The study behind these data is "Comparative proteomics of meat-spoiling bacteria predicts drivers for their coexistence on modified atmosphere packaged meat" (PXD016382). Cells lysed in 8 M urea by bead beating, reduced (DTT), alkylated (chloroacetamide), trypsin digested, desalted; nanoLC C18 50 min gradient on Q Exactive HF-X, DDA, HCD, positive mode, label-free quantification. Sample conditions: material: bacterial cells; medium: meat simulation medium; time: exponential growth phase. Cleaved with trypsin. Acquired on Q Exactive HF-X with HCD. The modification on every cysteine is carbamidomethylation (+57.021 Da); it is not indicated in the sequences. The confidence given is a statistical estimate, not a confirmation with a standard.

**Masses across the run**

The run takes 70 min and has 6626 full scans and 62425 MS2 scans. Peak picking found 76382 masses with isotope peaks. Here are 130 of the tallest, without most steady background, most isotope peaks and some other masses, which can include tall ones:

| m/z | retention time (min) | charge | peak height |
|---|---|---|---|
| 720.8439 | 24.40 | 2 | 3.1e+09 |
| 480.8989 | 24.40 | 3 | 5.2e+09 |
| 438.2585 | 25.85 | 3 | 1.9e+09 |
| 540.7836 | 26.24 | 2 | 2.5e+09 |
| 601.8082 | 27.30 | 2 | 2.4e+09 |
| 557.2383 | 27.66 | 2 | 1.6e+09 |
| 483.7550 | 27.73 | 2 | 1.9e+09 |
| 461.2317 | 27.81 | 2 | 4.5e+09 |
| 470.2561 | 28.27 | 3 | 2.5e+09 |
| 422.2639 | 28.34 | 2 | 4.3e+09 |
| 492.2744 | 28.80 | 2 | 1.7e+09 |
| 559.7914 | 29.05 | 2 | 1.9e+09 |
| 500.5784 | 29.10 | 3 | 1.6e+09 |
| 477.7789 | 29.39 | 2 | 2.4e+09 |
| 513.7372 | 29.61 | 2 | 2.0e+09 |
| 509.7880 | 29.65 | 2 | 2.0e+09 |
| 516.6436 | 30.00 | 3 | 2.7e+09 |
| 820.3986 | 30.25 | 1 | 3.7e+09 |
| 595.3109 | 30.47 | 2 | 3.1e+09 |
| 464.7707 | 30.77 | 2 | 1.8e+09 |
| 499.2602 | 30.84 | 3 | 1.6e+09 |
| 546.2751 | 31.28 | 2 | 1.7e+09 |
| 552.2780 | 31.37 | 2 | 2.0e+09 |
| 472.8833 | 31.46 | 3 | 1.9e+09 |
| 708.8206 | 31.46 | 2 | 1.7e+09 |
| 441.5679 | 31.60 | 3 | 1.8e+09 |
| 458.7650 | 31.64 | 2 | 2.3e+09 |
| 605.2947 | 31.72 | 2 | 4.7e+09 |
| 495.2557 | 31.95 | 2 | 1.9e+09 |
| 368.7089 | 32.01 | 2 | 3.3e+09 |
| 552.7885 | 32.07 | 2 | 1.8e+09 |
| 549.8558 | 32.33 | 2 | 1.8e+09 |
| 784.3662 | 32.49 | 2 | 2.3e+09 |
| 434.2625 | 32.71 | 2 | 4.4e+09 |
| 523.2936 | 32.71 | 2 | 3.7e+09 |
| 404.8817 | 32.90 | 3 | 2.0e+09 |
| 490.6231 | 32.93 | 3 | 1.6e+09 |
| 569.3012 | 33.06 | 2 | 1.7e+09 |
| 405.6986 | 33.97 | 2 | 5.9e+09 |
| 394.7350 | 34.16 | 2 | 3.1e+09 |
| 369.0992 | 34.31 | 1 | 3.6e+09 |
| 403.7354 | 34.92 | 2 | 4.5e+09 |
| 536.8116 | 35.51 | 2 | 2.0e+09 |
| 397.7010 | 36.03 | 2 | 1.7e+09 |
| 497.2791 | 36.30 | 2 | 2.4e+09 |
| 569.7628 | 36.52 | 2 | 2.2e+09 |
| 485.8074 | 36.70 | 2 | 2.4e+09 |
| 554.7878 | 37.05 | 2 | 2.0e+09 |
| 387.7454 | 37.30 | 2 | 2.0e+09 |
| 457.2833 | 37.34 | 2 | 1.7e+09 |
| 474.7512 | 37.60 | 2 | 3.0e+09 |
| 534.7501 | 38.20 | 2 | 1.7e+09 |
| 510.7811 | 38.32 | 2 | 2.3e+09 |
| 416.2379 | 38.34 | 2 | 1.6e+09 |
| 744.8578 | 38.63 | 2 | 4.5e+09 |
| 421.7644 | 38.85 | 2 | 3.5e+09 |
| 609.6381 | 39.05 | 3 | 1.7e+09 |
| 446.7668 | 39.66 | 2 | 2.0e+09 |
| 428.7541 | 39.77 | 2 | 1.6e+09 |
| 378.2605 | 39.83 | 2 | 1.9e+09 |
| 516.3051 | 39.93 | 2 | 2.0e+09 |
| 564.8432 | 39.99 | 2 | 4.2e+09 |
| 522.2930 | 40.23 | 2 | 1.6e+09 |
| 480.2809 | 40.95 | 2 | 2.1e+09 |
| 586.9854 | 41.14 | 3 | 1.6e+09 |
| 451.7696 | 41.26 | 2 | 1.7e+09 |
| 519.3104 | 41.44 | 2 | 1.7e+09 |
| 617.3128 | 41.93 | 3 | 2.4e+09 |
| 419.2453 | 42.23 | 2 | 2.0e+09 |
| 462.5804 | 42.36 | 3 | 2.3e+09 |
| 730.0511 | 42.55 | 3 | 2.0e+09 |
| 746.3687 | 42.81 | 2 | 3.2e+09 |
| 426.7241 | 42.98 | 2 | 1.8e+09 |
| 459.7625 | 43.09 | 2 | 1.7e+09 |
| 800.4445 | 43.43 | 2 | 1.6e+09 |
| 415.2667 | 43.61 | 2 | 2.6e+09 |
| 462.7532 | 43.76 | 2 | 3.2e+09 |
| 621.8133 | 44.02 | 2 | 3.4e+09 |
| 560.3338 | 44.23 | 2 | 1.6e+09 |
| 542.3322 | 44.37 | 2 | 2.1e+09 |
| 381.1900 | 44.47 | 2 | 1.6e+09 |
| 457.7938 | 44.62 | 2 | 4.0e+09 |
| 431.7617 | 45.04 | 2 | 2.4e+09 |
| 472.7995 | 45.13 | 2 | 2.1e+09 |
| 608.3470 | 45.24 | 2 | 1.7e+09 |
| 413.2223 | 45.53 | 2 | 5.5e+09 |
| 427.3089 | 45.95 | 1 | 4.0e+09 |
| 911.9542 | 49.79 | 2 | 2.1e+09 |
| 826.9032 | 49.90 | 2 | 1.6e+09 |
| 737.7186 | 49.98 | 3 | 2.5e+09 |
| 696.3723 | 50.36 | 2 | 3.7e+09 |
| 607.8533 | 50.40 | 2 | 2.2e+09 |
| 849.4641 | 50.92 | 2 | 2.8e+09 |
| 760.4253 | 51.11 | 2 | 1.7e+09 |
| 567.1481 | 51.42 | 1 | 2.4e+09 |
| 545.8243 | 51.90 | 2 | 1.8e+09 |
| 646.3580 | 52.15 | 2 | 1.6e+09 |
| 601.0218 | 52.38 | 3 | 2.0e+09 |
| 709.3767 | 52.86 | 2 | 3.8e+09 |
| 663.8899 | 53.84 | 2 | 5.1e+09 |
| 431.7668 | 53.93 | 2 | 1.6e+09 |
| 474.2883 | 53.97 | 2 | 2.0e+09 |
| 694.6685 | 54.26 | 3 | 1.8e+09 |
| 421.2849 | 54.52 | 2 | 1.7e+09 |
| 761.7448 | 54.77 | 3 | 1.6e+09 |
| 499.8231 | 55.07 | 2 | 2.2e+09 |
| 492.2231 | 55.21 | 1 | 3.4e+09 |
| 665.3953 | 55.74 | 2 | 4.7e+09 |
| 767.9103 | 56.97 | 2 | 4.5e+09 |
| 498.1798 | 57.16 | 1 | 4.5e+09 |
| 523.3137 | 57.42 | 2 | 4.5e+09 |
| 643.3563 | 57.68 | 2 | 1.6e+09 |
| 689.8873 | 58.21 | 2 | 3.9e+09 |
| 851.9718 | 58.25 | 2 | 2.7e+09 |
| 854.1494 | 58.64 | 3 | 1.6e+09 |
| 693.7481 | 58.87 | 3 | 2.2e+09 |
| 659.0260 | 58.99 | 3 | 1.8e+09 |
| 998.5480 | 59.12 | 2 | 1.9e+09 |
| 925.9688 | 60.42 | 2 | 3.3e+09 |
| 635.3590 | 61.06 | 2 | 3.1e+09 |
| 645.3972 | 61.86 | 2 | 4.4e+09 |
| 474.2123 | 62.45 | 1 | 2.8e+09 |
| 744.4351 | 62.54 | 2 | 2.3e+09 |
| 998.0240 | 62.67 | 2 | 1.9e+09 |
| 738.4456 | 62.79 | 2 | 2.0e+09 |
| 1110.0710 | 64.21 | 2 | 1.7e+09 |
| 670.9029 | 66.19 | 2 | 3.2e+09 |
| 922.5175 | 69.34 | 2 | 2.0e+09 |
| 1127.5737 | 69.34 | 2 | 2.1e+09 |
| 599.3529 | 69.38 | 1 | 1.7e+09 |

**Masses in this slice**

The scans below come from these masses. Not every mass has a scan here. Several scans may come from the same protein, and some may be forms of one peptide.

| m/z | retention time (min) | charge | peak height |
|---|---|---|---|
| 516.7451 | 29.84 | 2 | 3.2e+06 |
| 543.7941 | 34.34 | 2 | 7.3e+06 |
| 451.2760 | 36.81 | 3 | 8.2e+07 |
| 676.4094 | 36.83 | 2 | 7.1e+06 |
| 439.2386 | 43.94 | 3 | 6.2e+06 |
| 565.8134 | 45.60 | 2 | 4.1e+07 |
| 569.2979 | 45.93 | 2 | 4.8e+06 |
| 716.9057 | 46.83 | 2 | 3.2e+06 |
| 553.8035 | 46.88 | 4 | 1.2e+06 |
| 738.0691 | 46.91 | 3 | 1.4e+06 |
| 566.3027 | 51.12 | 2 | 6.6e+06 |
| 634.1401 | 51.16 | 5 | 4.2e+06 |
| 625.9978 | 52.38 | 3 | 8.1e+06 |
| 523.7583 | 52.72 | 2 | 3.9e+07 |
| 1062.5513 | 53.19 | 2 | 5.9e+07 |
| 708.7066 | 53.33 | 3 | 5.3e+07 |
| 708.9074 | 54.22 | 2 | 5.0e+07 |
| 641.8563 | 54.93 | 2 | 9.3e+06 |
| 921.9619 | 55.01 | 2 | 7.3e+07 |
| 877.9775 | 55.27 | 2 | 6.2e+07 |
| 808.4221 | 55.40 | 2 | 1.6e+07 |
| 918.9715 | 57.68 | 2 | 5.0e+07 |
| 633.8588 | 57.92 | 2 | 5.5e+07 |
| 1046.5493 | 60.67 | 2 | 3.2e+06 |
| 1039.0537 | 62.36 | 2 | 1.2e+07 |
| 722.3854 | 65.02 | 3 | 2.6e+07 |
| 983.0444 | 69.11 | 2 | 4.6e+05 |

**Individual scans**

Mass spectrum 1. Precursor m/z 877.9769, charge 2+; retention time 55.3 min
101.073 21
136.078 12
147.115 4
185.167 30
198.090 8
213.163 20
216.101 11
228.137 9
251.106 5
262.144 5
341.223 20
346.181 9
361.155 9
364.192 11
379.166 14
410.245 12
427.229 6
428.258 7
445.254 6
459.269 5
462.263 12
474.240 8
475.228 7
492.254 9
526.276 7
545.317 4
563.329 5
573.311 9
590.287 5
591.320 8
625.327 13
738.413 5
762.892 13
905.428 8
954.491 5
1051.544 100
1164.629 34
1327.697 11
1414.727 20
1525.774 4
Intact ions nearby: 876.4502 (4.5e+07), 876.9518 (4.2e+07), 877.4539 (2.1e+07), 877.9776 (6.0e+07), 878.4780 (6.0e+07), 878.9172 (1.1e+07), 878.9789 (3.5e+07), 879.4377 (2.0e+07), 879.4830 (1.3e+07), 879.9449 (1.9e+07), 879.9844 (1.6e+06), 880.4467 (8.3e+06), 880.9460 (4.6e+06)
Putative peptide: IVQSYLPSEIYSLDK (0.99)
Source protein: Gfo/Idh/MocA family oxidoreductase (RAK27_08330, A0AAW9K5K4)
Fragment annotation:
* 1051.544 = y9
* 1164.629 = y10
* 185.167 = a2
* 101.073 = imm Q
* 1414.727 = y12
* 341.223 = b3
* 213.163 = b2
* 379.166 = int. QSY
* 625.327 = y5
* 762.892 = y13-H2O^2
* 410.245 = b4-H2O
* 462.263 = y4
* 136.078 = imm Y
* 216.101 = int. QS
* 364.192 = int. SYL
* 1327.697 = y11
* 228.137 = int. VQ
* 361.155 = int. QSY-H2O
* 346.181 = int. SYL-H2O
* 573.311 = b5-H2O
* 492.254 = int. QSYL
* 591.320 = b5
* 198.090 = int. QS-H2O
* 526.276 = y9^2
* 428.258 = b4
* 954.491 = y8
* 738.413 = y6
* 563.329 = a5
* 262.144 = y2
* 251.106 = int. SY
* 590.287 = int. PSEIY
* 147.115 = y1
* 1525.774 = y13-NH3

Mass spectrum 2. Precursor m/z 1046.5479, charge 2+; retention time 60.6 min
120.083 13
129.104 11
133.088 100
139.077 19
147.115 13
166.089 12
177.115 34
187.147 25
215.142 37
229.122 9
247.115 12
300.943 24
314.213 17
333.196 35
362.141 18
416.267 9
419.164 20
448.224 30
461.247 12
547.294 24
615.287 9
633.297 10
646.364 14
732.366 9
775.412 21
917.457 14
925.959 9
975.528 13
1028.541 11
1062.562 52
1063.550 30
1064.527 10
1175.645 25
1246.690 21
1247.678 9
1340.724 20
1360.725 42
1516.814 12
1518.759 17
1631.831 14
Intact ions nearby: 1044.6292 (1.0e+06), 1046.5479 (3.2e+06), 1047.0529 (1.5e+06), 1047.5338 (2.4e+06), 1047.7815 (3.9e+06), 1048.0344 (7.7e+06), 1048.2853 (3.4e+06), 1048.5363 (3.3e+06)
Putative peptide: TIVM[Oxidation]DGVNAISSIEVVDWK (0.99)
Source protein: Gfo/Idh/MocA family oxidoreductase (RAK27_08330, A0AAW9K5K4)
Fragment annotation:
* 1062.562 = y9
* 1360.725 = y12
* 215.142 = b2
* 333.196 = y2
* 448.224 = y3
* 187.147 = a2
* 1175.645 = y10
* 547.294 = y4
* 775.412 = y6
* 1246.690 = y11
* 419.164 = int. VM[Oxidation]DG
* 362.141 = int. VM[Oxidation]D
* 314.213 = b3
* 917.457 = b9
* 646.364 = y5
* 1631.831 = y15
* 975.528 = y8
* 147.115 = y1
* 1516.814 = y14
* 247.115 = int. VM[Oxidation]
* 461.247 = b4
* 129.104 = y1-H2O
* 633.297 = b6
* 615.287 = b6-H2O
* 229.122 = int. EV
* 732.366 = b7

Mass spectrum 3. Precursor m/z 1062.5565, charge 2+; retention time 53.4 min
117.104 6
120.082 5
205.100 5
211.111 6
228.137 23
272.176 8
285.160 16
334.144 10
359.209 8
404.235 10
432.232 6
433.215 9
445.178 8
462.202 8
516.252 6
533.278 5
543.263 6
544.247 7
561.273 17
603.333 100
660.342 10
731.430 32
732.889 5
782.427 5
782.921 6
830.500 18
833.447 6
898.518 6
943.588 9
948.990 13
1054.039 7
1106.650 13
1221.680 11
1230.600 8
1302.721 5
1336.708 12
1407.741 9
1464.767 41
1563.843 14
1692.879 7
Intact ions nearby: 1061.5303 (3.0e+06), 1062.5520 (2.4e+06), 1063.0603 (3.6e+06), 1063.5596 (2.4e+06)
Putative peptide: VQGFEVGADDYIVKPFSPR (0.99)
Source protein: Response regulator transcription factor (RAK27_17465, A0AAW9JV89)
Fragment annotation:
* 603.333 = y5
* 1464.767 = y13
* 731.430 = y6
* 228.137 = b2
* 830.500 = y7
* 561.273 = b5
* 285.160 = b3
* 1563.843 = y14
* 1106.650 = y9
* 948.990 = y17^2
* 1336.708 = y11
* 1221.680 = y10
* 404.235 = a4
* 334.144 = int. GFE
* 660.342 = b6
* 1407.741 = y12
* 433.215 = int. GFEV
* 943.588 = y8
* 272.176 = y2
* 359.209 = y3
* 462.202 = int. QGFE
* 1054.039 = precursor-NH3^2
* 1692.879 = y15
* 544.247 = b5-NH3
* 211.111 = b2-NH3
* 432.232 = b4
* 543.263 = b5-H2O
* 533.278 = a5
* 205.100 = int. GF
* 732.889 = y13^2
* 782.427 = y14^2
* 120.082 = imm F

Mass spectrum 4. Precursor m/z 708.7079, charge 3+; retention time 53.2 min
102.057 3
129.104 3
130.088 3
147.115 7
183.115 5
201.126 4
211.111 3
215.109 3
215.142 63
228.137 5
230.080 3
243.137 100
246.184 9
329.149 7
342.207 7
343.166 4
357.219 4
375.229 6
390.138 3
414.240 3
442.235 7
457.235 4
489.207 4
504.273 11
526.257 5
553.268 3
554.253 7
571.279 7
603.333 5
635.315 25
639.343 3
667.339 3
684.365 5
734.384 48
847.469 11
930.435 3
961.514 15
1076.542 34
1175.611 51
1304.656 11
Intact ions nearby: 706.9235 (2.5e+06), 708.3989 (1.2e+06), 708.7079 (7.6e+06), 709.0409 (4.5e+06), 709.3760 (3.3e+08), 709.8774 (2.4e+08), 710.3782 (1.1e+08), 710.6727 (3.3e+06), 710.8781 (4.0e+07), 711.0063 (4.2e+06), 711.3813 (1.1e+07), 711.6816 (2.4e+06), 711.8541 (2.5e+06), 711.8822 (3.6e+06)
Putative peptide: VQGFEVGADDYIVKPFSPR (0.60) / something unlisted (0.40)
Source protein: Response regulator transcription factor (RAK27_17465, A0AAW9JV89), if the peptide is right
Fragment annotation:
* 228.137 = b2
* 603.333 = y5
* 211.111 = b2-NH3
* 102.057 = imm E

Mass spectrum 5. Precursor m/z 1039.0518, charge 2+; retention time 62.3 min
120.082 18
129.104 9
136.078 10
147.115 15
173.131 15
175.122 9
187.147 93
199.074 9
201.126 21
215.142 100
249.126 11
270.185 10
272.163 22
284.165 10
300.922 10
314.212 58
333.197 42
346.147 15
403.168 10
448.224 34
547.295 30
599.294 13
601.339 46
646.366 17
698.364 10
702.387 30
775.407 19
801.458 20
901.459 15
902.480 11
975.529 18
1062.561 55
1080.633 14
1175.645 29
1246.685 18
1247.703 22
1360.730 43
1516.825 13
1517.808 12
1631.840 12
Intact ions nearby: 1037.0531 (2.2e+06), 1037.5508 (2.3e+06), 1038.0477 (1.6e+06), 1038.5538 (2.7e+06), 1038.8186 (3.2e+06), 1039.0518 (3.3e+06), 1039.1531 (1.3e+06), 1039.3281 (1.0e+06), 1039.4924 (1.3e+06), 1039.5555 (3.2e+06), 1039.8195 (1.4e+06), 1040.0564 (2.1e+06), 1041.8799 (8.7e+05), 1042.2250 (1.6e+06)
Putative peptide: TIVMDGVNAISSIEVVDWK via the M+1 peak (0.99)
Source protein: Gfo/Idh/MocA family oxidoreductase (RAK27_08330, A0AAW9K5K4)
Fragment annotation:
* 215.142 = b2
* 187.147 = a2
* 314.212 = b3
* 1062.561 = y9
* 1360.730 = y12
* 333.197 = y2
* 448.224 = y3
* 547.295 = y4
* 1175.645 = y10
* 272.163 = int. AIS
* 201.126 = int. IS
* 775.407 = y6
* 1246.685 = y11
* 975.529 = y8
* 646.366 = y5
* 346.147 = int. VMD
* 147.115 = y1
* 173.131 = int. IS-CO
* 901.459 = b9
* 599.294 = b6-H2O
* 1516.825 = y14
* 1631.840 = y15
* 698.364 = b7-H2O
* 403.168 = int. VMDG
* 129.104 = y1-H2O

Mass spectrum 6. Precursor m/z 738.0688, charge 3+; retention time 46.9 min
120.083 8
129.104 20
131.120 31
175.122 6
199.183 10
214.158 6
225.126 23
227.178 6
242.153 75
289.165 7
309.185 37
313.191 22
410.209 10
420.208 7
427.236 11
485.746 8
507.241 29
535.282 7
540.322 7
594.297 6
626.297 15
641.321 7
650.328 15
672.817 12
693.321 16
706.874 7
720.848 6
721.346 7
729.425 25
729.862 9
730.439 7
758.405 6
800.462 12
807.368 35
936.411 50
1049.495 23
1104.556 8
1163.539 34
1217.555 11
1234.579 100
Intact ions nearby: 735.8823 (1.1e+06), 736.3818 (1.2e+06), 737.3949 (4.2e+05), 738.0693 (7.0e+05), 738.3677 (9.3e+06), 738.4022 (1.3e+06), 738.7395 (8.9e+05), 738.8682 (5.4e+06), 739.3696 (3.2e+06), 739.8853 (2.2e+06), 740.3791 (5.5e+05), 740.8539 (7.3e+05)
Putative peptide: ILEHQHPDVTELAPDGLSIK (0.90)
Source protein: DNA polymerase III subunit delta (holB, A0AAW9K3R7)
Fragment annotation:
* 729.425 = y7
* 129.104 = y1-H2O
* 650.328 = b11^2
* 800.462 = y8
* 199.183 = a2
* 485.746 = b8^2
* 535.282 = b9^2
* 706.874 = b12^2
* 641.321 = b11-H2O^2
* 227.178 = b2
* 758.405 = b6
Apparently also in the isolation window: IQANLENWSMNR, charge 2, m/z 738.37; its peaks: y1 175.122, b2 242.153, y2 289.165, b3 313.191, y3 420.208, b4 427.236, y4 507.241, b5 540.322, y5 693.321, y6 807.368, y7 936.411, y8 1049.495, y9 1163.539, y10 1234.579

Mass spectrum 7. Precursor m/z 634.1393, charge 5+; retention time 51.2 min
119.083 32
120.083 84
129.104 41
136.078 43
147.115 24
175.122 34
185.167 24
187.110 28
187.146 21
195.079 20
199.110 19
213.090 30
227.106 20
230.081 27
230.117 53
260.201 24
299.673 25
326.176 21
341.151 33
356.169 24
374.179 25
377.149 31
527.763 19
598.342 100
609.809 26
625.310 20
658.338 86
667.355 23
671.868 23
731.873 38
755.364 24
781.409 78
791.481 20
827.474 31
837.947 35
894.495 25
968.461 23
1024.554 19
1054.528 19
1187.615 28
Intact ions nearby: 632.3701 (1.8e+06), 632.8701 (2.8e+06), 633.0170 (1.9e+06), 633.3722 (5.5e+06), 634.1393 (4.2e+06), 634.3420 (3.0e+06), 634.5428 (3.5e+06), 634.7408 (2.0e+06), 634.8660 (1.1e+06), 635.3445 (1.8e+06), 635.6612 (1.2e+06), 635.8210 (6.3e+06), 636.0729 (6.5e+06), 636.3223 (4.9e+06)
Putative peptide: TQSAKPITPENPDLIVFPHIEVDNQAHR (0.90)
Source protein: Response regulator transcription factor (RAK27_17465, A0AAW9JV89)
Fragment annotation:
* 658.338 = y11^2
* 120.083 = imm F
* 781.409 = y13^2
* 230.117 = b2
* 731.873 = y12^2
* 837.947 = y14^2
* 175.122 = y1
* 341.151 = int. PEN
* 827.474 = b8
* 213.090 = b2-NH3
* 230.081 = int. DN
* 609.809 = y10^2
* 894.495 = y15^2
* 968.461 = y8
* 667.355 = y17^3
* 326.176 = int. PDL
* 227.106 = int. PE
* 199.110 = int. TP

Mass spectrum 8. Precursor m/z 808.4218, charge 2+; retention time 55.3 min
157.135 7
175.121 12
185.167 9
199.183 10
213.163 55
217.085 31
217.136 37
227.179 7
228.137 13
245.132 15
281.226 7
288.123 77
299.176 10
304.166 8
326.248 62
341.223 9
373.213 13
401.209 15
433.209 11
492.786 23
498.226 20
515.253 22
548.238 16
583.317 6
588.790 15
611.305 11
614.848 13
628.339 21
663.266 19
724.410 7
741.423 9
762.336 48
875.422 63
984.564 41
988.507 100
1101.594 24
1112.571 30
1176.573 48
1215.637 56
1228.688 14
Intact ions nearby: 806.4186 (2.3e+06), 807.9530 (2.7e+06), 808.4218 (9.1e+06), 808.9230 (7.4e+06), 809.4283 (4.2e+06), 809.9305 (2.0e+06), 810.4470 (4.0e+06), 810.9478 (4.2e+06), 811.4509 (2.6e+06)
Putative peptide: TDAINILIVDDEER (0.99)
Source protein: Response regulator transcription factor (RAK27_17465, A0AAW9JV89)
Fragment annotation:
* 988.507 = y8
* 288.123 = b3
* 875.422 = y7
* 326.248 = int. LIV
* 1215.637 = y10
* 213.163 = int. IV
* 762.336 = y6
* 217.085 = b2
* 1101.594 = y9
* 515.253 = b5
* 628.339 = b6
* 498.226 = b5-NH3
* 663.266 = y5
* 548.238 = y4
* 401.209 = b4
* 373.213 = a4
* 228.137 = int. IN
* 175.121 = y1
* 433.209 = y3
* 199.183 = int. IL-CO
* 299.176 = int. AIN
* 341.223 = int. INI
* 185.167 = int. IV-CO
* 741.423 = b7
* 304.166 = y2
* 227.179 = int. IL

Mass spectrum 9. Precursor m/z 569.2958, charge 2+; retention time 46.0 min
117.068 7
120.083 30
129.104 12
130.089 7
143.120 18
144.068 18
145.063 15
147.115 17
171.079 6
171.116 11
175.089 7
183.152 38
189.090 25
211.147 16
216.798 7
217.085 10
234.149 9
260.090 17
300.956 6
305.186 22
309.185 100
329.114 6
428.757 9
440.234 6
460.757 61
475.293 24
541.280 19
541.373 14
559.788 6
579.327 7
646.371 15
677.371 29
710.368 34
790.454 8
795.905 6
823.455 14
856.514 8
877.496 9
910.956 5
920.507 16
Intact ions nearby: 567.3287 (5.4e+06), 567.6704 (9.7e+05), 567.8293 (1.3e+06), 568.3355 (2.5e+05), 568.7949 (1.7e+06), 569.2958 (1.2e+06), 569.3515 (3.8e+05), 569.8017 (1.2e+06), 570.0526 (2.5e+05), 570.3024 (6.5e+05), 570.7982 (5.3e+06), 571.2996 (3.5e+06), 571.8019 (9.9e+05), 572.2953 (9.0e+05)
Putative peptide: DTPIMM[Oxidation]LTAK via the M+1 peak (0.95)
Source protein: Response regulator transcription factor (RAK27_17465, A0AAW9JV89)
Fragment annotation:
* 460.757 = y8^2
* 710.368 = y6
* 189.090 = a2
* 147.115 = y1
* 920.507 = y8
* 646.371 = y6-CH4SO
* 823.455 = y7
* 129.104 = y1-H2O
* 217.085 = b2
* 428.757 = y8-CH4SO^2
* 856.514 = y8-CH4SO
* 130.089 = y1-NH3
* 579.327 = y5
* 559.788 = precursor-H2O^2

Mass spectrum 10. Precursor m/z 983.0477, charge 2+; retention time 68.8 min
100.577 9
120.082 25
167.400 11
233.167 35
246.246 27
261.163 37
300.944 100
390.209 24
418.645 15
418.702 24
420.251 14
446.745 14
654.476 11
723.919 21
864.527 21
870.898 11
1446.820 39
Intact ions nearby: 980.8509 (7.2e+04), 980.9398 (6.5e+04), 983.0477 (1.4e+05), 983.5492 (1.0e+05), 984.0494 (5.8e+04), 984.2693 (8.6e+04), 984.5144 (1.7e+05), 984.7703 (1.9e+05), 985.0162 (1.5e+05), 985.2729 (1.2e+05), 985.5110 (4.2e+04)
Putative peptide: FLEEPEGTVVAFLLTTAK (0.90)
Source protein: DNA polymerase III subunit delta (holB, A0AAW9K3R7)
Fragment annotation:
* 1446.820 = y14
* 261.163 = b2
* 233.167 = a2
* 120.082 = imm F
* 390.209 = b3
* 723.919 = y14^2
* 864.527 = y8
* 420.251 = y4

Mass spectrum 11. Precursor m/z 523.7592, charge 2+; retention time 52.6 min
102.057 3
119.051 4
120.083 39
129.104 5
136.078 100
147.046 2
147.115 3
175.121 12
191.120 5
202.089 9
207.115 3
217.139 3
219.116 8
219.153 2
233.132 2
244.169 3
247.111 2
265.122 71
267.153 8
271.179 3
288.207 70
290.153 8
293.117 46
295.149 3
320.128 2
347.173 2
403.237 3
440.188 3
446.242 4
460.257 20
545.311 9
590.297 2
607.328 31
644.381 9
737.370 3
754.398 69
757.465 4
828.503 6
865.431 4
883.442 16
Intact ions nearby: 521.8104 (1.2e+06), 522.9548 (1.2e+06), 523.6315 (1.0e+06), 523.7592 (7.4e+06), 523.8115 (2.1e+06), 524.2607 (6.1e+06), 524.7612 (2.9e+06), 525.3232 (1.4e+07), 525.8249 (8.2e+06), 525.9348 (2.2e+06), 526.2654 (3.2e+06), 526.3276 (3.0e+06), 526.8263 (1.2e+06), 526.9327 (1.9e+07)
Putative peptide: YEFFGDLR (0.99)
Source protein: Response regulator transcription factor (RAK27_17465, A0AAW9JV89)
Fragment annotation:
* 136.078 = imm Y
* 265.122 = a2
* 288.207 = y2
* 754.398 = y6
* 293.117 = b2
* 120.083 = imm F
* 607.328 = y5
* 460.257 = y4
* 883.442 = y7
* 175.121 = y1
* 267.153 = int. FF-CO
* 865.431 = y7-H2O
* 403.237 = y3
* 102.057 = imm E
* 440.188 = b3
* 737.370 = y6-NH3
* 271.179 = y2-NH3
* 295.149 = int. FF
* 590.297 = y5-NH3
* 320.128 = int. FGD
Apparently also in the isolation window: FAALVVVGDR, charge 2, m/z 523.81; its peaks: b2 219.116, b3 290.153, y3 347.173, y4 446.242, y5 545.311, y6 644.381, y7 757.465, y8 828.503

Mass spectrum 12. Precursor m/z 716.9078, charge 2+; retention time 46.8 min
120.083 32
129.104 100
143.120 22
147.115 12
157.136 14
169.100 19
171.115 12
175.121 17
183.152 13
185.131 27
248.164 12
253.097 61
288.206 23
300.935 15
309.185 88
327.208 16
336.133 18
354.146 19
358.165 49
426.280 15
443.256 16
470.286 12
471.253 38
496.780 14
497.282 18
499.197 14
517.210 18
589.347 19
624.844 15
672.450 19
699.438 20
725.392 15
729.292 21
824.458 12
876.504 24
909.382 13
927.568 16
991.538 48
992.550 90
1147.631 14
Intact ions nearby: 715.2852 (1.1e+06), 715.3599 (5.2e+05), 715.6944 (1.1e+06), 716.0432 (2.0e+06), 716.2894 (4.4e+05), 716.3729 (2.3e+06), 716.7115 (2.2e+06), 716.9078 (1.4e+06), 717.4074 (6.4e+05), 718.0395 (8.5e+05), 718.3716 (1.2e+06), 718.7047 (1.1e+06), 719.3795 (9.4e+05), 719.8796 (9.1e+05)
Putative peptide: IATGVDGM[Oxidation]GTIILR (0.99)
Source protein: Gfo/Idh/MocA family oxidoreductase (RAK27_08330, A0AAW9K5K4)
Fragment annotation:
* 991.538 = y9
* 185.131 = b2
* 876.504 = y8
* 288.206 = y2
* 672.450 = y6
* 175.121 = y1
* 624.844 = y12^2
* 1147.631 = y11
* 157.136 = a2

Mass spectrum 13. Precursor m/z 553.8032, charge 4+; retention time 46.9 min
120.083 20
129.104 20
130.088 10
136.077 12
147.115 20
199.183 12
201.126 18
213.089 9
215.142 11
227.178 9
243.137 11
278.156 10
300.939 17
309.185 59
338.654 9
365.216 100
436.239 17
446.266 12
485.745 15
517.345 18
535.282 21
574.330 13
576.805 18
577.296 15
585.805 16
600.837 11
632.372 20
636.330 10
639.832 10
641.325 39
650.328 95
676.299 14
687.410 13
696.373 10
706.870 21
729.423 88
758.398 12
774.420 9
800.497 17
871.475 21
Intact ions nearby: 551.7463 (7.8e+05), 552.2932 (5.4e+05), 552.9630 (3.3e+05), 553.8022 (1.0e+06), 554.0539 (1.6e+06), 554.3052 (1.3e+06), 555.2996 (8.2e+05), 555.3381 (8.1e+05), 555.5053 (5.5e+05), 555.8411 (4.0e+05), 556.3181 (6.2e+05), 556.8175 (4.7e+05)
The same neutral mass as scan 6, at another charge and at about the same time. Shared peaks include scan 6's b2, b6, b8^2, b9^2, b11^2, b12^2 and y7.
Putative peptide: ILEHQHPDVTELAPDGLSIK (0.99)
Source protein: DNA polymerase III subunit delta (holB, A0AAW9K3R7)
Fragment annotation:
* 365.216 = y7^2
* 650.328 = b11^2
* 729.423 = y7
* 641.325 = b11-H2O^2
* 535.282 = b9^2
* 706.870 = b12^2
* 632.372 = y6
* 147.115 = y1
* 129.104 = y1-H2O
* 201.126 = int. VT
* 517.345 = y5
* 576.805 = b10-H2O^2
* 585.805 = b10^2
* 577.296 = b10-NH3^2
* 485.745 = b8^2
* 199.183 = a2
* 758.398 = b6
* 243.137 = int. LE
* 215.142 = int. LE-CO
* 130.088 = y1-NH3
* 227.178 = b2
* 213.089 = int. PD

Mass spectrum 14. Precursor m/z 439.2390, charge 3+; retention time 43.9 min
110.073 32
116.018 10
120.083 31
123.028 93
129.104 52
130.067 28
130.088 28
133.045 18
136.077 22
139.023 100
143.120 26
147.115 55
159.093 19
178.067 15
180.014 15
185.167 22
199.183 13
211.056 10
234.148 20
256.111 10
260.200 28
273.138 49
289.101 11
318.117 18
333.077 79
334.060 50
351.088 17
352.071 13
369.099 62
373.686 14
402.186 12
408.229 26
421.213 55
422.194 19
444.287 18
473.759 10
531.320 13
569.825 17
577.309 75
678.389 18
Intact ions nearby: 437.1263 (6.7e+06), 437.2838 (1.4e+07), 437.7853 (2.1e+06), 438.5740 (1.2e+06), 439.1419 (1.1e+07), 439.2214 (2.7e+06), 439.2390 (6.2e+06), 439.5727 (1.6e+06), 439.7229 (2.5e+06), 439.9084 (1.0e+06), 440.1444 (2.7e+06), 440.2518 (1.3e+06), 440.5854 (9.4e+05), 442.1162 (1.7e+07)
Putative peptide: CQLVHFSPLSK (0.99)
Source protein: DNA polymerase III subunit delta (holB, A0AAW9K3R7)
Fragment annotation:
* 147.115 = y1
* 129.104 = y1-H2O
* 110.073 = imm H
* 120.083 = imm F
* 130.088 = y1-NH3
* 408.229 = y7^2
* 234.148 = y2
* 133.045 = a1
* 444.287 = y4
* 678.389 = y6
* 569.825 = y10-NH3^2
* 531.320 = y5
* 402.186 = b3
* 289.101 = b2

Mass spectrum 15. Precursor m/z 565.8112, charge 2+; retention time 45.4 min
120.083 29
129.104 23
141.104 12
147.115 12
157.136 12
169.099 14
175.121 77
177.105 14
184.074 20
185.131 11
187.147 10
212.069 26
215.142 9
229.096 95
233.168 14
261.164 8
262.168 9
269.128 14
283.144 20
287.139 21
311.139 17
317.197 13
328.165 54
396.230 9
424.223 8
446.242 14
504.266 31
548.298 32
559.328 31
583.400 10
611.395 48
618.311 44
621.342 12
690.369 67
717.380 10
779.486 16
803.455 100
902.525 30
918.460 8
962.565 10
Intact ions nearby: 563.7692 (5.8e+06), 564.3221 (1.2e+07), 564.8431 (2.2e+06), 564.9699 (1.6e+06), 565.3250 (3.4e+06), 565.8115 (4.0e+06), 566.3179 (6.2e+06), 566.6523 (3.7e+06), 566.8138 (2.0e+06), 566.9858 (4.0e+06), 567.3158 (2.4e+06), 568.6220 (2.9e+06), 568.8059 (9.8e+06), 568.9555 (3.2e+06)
Putative peptide: NNVLMLEAAR (0.99)
Source protein: Gfo/Idh/MocA family oxidoreductase (RAK27_08330, A0AAW9K5K4)
Fragment annotation:
* 803.455 = y7
* 229.096 = b2
* 175.121 = y1
* 690.369 = y6
* 328.165 = b3
* 559.328 = y5
* 902.525 = y8
* 212.069 = b2-NH3
* 311.139 = b3-NH3
* 446.242 = y4
* 317.197 = y3
* 424.223 = b4-NH3

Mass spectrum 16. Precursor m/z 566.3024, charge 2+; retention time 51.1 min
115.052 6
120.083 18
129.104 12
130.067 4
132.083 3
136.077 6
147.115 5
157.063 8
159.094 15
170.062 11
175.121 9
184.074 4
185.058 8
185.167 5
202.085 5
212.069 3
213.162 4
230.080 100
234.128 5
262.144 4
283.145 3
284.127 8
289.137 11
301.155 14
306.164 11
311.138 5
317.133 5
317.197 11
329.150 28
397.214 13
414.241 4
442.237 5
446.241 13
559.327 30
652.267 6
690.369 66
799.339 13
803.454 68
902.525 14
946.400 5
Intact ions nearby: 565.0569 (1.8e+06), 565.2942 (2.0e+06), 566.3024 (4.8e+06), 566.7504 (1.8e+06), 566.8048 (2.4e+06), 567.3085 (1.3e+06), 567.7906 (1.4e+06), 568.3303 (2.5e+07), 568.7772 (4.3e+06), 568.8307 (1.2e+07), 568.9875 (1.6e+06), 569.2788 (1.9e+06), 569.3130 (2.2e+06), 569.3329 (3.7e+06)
Against scan 15, this peptide measures about 0.98 Da heavier. Recurring here: that scan's y1, y3, y4, y5, y6, y7 and y8. Moved by the same mass: scan 15's b2 to 230.080, b3 to 329.150.
Putative peptide: NN[Deamidated]VLMLEAAR (0.65) / N[Deamidated]NVLMLEAAR (0.35)
The fragments leave the site open.
Source protein: Gfo/Idh/MocA family oxidoreductase (RAK27_08330, A0AAW9K5K4)
Fragment annotation, assuming the first:
* 230.080 = b2
* 803.454 = y7
* 690.369 = y6
* 559.327 = y5
* 329.150 = b3
* 902.525 = y8
* 301.155 = a3
* 446.241 = y4
* 317.197 = y3
* 175.121 = y1
* 185.167 = int. VL-CO
* 442.237 = b4
* 202.085 = a2
* 311.138 = b3-H2O
* 213.162 = int. VL
* 414.241 = a4
* 212.069 = b2-H2O

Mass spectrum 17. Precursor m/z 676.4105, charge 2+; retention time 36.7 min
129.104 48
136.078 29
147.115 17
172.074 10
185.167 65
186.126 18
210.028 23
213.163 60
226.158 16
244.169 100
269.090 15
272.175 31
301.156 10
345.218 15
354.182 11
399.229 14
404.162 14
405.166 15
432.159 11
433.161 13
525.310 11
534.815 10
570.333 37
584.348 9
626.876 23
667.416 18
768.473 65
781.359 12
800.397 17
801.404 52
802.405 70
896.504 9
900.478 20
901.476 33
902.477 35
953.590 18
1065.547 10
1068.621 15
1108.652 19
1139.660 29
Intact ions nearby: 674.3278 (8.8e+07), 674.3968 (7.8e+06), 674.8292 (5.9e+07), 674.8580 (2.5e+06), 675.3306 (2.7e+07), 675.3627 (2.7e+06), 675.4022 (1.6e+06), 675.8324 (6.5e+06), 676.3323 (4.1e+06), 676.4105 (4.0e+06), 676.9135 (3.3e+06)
Putative peptide: VLADGKPVNLTPK (0.99)
Source protein: Response regulator transcription factor (RAK27_17465, A0AAW9JV89)
Fragment annotation:
* 244.169 = y2
* 768.473 = y7
* 185.167 = a2
* 213.163 = b2
* 129.104 = y1-H2O
* 570.333 = y11^2
* 1139.660 = y11
* 626.876 = y12^2
* 1108.652 = b11
* 186.126 = int. GK
* 953.590 = y9
* 147.115 = y1
* 226.158 = y2-H2O
* 1068.621 = y10
* 345.218 = y3
* 399.229 = b4
* 525.310 = int. PVNLT
* 534.815 = y10^2
* 301.156 = int. DGK
* 584.348 = b6

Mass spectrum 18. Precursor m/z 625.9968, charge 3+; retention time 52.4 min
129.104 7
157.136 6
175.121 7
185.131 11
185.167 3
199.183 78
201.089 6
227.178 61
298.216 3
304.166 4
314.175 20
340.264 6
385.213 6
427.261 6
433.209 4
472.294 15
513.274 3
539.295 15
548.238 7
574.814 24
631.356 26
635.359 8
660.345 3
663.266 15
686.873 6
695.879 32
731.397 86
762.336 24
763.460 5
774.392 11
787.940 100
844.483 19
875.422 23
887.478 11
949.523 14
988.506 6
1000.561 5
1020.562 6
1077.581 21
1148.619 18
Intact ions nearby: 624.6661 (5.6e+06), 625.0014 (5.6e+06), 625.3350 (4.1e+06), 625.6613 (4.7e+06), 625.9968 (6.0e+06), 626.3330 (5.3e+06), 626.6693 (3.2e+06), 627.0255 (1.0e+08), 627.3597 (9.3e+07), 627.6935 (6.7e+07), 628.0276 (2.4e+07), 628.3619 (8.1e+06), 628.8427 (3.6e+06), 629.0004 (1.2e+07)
Putative peptide: MKTDAINILIVDDEER via the M+1 peak (0.99)
Source protein: Response regulator transcription factor (RAK27_17465, A0AAW9JV89)
Fragment annotation:
* 762.336 = y6
* 875.422 = y7
* 663.266 = y5
* 774.392 = b7
* 887.478 = b8
* 548.238 = y4
* 175.121 = y1
* 988.506 = y8
* 1000.561 = b9
* 433.209 = y3
* 304.166 = y2
* 660.345 = b6

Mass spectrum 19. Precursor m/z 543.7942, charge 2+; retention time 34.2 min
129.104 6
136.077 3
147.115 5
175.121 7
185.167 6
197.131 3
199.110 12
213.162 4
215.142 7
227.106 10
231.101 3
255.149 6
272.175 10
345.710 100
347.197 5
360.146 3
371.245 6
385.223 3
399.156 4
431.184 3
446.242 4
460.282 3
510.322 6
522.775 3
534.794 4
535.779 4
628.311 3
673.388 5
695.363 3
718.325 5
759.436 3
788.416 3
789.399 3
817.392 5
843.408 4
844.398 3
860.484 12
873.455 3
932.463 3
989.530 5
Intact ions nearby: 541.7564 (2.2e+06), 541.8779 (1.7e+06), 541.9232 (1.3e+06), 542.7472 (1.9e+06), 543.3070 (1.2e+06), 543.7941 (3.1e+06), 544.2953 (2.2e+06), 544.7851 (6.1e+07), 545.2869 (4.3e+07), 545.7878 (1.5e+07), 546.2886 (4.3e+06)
Putative peptide: unassigned

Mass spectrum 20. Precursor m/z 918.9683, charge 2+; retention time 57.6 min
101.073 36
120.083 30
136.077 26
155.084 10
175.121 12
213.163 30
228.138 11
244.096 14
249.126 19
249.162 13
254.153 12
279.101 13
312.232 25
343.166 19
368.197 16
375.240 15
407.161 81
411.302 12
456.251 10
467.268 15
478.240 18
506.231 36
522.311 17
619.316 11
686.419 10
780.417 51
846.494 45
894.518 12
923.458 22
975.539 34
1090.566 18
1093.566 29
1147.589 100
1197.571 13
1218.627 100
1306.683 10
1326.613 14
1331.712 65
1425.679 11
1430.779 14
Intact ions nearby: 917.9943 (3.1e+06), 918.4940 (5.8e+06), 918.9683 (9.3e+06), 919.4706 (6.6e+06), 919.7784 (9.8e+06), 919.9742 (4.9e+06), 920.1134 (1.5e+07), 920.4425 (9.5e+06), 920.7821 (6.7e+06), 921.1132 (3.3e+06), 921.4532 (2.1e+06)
Putative peptide: YDQVLAGDEPNIFSLR (0.90)
Source protein: Gfo/Idh/MocA family oxidoreductase (RAK27_08330, A0AAW9K5K4)
Fragment annotation:
* 1147.589 = y10
* 1218.627 = y11
* 407.161 = b3
* 1331.712 = y12
* 846.494 = y7
* 506.231 = b4
* 101.073 = imm Q
* 975.539 = y8
* 120.083 = imm F
* 213.163 = int. VL
* 136.077 = imm Y
* 343.166 = int. DQV
* 1090.566 = y9
* 522.311 = y4
* 375.240 = y3
* 1430.779 = y13
* 244.096 = int. DQ
* 279.101 = b2
* 175.121 = y1
* 619.316 = b5
* 228.138 = int. QV
* 456.251 = int. DQVL

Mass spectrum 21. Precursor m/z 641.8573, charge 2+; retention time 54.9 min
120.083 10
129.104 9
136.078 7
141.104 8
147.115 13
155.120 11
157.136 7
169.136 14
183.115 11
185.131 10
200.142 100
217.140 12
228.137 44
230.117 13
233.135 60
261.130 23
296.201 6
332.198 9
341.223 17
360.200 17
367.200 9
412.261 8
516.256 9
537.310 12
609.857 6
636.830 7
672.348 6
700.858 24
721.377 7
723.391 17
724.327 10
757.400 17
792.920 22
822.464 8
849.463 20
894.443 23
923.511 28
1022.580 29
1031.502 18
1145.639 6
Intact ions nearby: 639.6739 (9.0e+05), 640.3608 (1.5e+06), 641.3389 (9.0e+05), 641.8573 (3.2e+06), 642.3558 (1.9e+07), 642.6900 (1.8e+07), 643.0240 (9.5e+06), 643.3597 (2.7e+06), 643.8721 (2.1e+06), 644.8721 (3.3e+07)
Putative peptide: M[Oxidation]IVTVWGLGYK (0.99)
Source protein: Response regulator transcription factor (RAK27_17465, A0AAW9JV89)
Fragment annotation:
* 233.135 = a2
* 228.137 = int. GLG
* 1022.580 = y9
* 923.511 = y8
* 261.130 = b2
* 360.200 = b3
* 723.391 = y6
* 147.115 = y1
* 537.310 = y5
* 129.104 = y1-H2O
* 367.200 = y3
* 822.464 = y7
* 136.078 = imm Y
* 609.857 = precursor-CH4SO^2
* 296.201 = b3-CH4SO

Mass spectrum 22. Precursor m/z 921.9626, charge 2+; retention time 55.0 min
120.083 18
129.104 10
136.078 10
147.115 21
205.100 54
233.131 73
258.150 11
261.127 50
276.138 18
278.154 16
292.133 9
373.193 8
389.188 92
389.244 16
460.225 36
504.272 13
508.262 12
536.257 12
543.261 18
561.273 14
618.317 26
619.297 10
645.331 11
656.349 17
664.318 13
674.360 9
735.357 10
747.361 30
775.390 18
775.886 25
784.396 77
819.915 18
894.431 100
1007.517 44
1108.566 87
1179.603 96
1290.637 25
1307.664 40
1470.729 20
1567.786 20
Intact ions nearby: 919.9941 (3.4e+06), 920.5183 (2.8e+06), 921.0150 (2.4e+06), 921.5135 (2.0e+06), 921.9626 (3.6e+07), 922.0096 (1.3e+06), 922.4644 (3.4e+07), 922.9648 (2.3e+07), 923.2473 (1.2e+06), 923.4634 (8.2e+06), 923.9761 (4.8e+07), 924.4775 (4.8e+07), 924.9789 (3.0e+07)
Putative peptide: FGAPYQATIFENDLEK (0.99)
Source protein: Gfo/Idh/MocA family oxidoreductase (RAK27_08330, A0AAW9K5K4)
Fragment annotation:
* 894.431 = y7
* 1179.603 = y10
* 389.188 = int. PYQ
* 1108.566 = y9
* 784.396 = y13^2
* 233.131 = int. PY-CO
* 205.100 = b2
* 261.127 = int. PY
* 1007.517 = y8
* 1307.664 = y11
* 460.225 = int. APYQ
* 747.361 = y6
* 618.317 = y5
* 1290.637 = y11-NH3
* 775.886 = y13-NH3^2
* 147.115 = y1
* 1470.729 = y12
* 1567.786 = y13
* 775.390 = y13-H2O^2
* 276.138 = b3
* 120.083 = imm F
* 819.915 = y14^2
* 389.244 = y3
* 561.273 = int. PYQAT
* 664.318 = b6
* 504.272 = y4
* 536.257 = b5
* 508.262 = a5
* 645.331 = y11-H2O^2
* 258.150 = y2-H2O
* 136.078 = imm Y
* 129.104 = y1-H2O
* 735.357 = b7
* 292.133 = int. YQ
* 674.360 = int. PYQATI
* 373.193 = b4

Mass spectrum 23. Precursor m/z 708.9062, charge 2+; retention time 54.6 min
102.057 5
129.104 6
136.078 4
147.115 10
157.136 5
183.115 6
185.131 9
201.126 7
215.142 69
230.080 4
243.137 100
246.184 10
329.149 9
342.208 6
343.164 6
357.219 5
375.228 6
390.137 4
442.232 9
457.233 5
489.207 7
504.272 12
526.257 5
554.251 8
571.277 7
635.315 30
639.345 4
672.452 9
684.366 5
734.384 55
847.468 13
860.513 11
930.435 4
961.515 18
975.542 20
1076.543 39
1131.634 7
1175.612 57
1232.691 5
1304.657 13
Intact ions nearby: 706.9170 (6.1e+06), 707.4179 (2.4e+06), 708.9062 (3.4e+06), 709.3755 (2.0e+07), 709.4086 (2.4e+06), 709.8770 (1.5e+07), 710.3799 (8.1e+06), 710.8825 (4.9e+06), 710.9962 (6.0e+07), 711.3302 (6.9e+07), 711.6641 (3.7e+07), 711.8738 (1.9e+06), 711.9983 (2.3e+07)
Against scan 12, this peptide measures about 16.00 Da lighter. The peaks in common include that scan's b2 and y6. Shifted by that mass: that scan's y8 to 860.513, y9 to 975.542, y11 to 1131.634.
Putative peptide: IATGVDGMGTIILR (0.90)
Source protein: Gfo/Idh/MocA family oxidoreductase (RAK27_08330, A0AAW9K5K4)
Fragment annotation:
* 975.542 = y9
* 860.513 = y8
* 672.452 = y6
* 185.131 = b2
* 1131.634 = y11
* 157.136 = a2
* 1232.691 = y12
Apparently also in the isolation window: IEVDNIVMEEVK, charge 2, m/z 709.37; its peaks: y1 147.115, b2 243.137, y2 246.184, b3 342.208, y3 375.228, b4 457.233, y4 504.272, b5 571.277, y5 635.315, b6 684.366, y6 734.384, y7 847.468, y8 961.515, y9 1076.543, y10 1175.612, y11 1304.657

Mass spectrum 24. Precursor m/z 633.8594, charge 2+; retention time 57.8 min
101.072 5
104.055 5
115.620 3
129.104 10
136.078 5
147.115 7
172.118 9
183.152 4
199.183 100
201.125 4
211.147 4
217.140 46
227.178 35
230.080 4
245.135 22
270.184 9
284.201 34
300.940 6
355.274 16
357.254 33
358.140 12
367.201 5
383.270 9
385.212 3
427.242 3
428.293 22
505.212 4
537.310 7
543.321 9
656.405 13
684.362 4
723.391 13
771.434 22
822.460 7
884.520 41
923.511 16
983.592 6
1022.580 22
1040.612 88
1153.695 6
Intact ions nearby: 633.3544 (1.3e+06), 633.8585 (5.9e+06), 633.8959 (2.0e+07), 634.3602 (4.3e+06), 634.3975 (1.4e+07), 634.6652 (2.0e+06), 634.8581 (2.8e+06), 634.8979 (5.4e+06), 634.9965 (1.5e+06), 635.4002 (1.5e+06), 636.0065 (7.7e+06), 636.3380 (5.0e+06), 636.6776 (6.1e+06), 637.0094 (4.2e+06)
Compared with scan 21, this peptide measures about 16.00 Da lighter. The peaks in common include scan 21's y1, y3, y5, y6, y7, y8 and y9. Shifted by that mass: scan 21's b2 to 245.135.
Putative peptide: MIVTVWGLGYK (0.99)
Source protein: Response regulator transcription factor (RAK27_17465, A0AAW9JV89)
Fragment annotation:
* 217.140 = a2
* 1022.580 = y9
* 245.135 = b2
* 923.511 = y8
* 723.391 = y6
* 129.104 = y1-H2O
* 147.115 = y1
* 822.460 = y7
* 537.310 = y5
* 104.055 = imm M
* 367.201 = y3
* 136.078 = imm Y
* 427.242 = b4-H2O
Apparently also in the isolation window: IIGVLDIDAPIK, charge 2, m/z 633.90; its peaks: b2 227.178, b3 284.201, y3 357.254, b4 383.270, y4 428.293, y5 543.321, y6 656.405, y7 771.434, y8 884.520, y9 983.592, y10 1040.612, y11 1153.695

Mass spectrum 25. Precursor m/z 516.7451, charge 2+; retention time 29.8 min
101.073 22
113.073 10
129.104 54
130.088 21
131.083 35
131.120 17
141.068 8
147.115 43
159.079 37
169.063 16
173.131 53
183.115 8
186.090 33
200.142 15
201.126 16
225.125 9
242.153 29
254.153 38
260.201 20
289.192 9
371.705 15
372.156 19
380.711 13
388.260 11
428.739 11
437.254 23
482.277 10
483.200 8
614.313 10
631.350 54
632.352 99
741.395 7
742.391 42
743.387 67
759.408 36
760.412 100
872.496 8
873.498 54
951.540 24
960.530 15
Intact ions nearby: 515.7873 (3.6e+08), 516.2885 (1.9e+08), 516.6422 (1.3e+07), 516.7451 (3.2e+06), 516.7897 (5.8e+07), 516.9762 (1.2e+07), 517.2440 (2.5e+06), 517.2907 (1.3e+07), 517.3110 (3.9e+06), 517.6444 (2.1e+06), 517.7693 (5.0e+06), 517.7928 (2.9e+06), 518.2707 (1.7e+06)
Putative peptide: ENPMVDEAK (0.60) / something unlisted (0.40)
Source protein: Gfo/Idh/MocA family oxidoreductase (RAK27_08330, A0AAW9K5K4), if the peptide is right
Fragment annotation:
* 147.115 = y1
* 130.088 = y1-NH3
* 201.126 = y2-NH3

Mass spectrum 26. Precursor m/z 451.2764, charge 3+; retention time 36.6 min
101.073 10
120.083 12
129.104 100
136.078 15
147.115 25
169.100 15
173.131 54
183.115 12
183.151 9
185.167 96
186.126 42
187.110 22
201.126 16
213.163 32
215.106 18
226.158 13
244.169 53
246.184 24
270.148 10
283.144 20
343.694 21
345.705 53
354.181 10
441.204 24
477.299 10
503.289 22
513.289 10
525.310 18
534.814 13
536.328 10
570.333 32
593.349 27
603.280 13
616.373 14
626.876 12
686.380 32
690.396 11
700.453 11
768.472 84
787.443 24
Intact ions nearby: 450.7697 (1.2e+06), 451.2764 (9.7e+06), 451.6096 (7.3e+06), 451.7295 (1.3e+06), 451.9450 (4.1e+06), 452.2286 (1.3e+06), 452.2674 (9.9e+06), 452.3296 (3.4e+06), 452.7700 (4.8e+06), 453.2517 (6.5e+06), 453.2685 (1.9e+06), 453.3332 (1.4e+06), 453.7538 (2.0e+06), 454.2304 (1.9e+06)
The same neutral mass as scan 17, at another charge and at about the same time. Shared peaks include that scan's b2, y1, y2, y7, y10^2, y11^2 and y12^2.
Putative peptide: VLADGKPVNLTPK (0.99)
Source protein: Response regulator transcription factor (RAK27_17465, A0AAW9JV89)
Fragment annotation:
* 129.104 = y1-H2O
* 185.167 = a2
* 768.472 = y7
* 244.169 = y2
* 213.163 = b2
* 570.333 = y11^2
* 147.115 = y1
* 525.310 = int. PVNLT
* 534.814 = y10^2
* 226.158 = y2-H2O
* 626.876 = y12^2
* 477.299 = y9^2

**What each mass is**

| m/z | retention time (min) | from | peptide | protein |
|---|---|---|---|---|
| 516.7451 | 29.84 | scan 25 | ENPMVDEAK (uncertain) | Gfo/Idh/MocA family oxidoreductase (A0AAW9K5K4), if the peptide is right |
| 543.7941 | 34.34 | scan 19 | unassigned | - |
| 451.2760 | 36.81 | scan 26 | VLADGKPVNLTPK | Response regulator transcription factor (A0AAW9JV89) |
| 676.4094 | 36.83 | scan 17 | VLADGKPVNLTPK | Response regulator transcription factor (A0AAW9JV89) |
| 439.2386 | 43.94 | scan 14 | CQLVHFSPLSK | holB |
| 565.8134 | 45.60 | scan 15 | NNVLMLEAAR | Gfo/Idh/MocA family oxidoreductase (A0AAW9K5K4) |
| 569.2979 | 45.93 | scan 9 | DTPIMM[Oxidation]LTAK via the M+1 peak | Response regulator transcription factor (A0AAW9JV89) |
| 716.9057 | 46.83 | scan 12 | IATGVDGM[Oxidation]GTIILR | Gfo/Idh/MocA family oxidoreductase (A0AAW9K5K4) |
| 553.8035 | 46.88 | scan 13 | ILEHQHPDVTELAPDGLSIK | holB |
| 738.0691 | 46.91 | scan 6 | ILEHQHPDVTELAPDGLSIK | holB |
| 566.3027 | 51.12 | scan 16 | NN[Deamidated]VLMLEAAR (site uncertain) | Gfo/Idh/MocA family oxidoreductase (A0AAW9K5K4) |
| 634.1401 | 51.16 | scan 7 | TQSAKPITPENPDLIVFPHIEVDNQAHR | Response regulator transcription factor (A0AAW9JV89) |
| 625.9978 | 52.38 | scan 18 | MKTDAINILIVDDEER via the M+1 peak | Response regulator transcription factor (A0AAW9JV89) |
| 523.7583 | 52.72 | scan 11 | YEFFGDLR | Response regulator transcription factor (A0AAW9JV89) |
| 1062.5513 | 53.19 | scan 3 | VQGFEVGADDYIVKPFSPR | Response regulator transcription factor (A0AAW9JV89) |
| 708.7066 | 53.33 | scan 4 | VQGFEVGADDYIVKPFSPR (uncertain) | Response regulator transcription factor (A0AAW9JV89), if the peptide is right |
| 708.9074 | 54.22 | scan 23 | IATGVDGMGTIILR | Gfo/Idh/MocA family oxidoreductase (A0AAW9K5K4) |
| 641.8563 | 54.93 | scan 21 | M[Oxidation]IVTVWGLGYK | Response regulator transcription factor (A0AAW9JV89) |
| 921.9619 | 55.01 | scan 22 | FGAPYQATIFENDLEK | Gfo/Idh/MocA family oxidoreductase (A0AAW9K5K4) |
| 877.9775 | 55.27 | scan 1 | IVQSYLPSEIYSLDK | Gfo/Idh/MocA family oxidoreductase (A0AAW9K5K4) |
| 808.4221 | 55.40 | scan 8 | TDAINILIVDDEER | Response regulator transcription factor (A0AAW9JV89) |
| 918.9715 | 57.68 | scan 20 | YDQVLAGDEPNIFSLR | Gfo/Idh/MocA family oxidoreductase (A0AAW9K5K4) |
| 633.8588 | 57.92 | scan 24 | MIVTVWGLGYK | Response regulator transcription factor (A0AAW9JV89) |
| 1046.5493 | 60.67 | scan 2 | TIVM[Oxidation]DGVNAISSIEVVDWK | Gfo/Idh/MocA family oxidoreductase (A0AAW9K5K4) |
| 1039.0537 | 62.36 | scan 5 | TIVMDGVNAISSIEVVDWK via the M+1 peak | Gfo/Idh/MocA family oxidoreductase (A0AAW9K5K4) |
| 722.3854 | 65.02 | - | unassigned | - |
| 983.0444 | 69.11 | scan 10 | FLEEPEGTVVAFLLTTAK | holB |

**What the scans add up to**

- Scans 1, 2, 5, 12, 15, 16, 20, 22 and 23: 6 peptides of Gfo/Idh/MocA family oxidoreductase (RAK27_08330, A0AAW9K5K4). These scans cover residues 42-57, 113-122, 156-171, 205-218 and 231-264 of its 334 residues. Scan 25 may belong here too.
- Scans 3, 7, 8, 9, 11, 17, 18, 21, 24 and 26: 8 peptides of Response regulator transcription factor (RAK27_17465, A0AAW9JV89). These scans cover residues 1-16, 76-85, 92-110, 123-163, 191-198 and 221-231 of its 240 residues. Scan 4 may belong here too.
- Scans 6, 10, 13 and 14: 3 peptides of DNA polymerase III subunit delta (holB, A0AAW9K3R7). These scans cover residues 72-91, 133-150 and 161-171 of its 331 residues.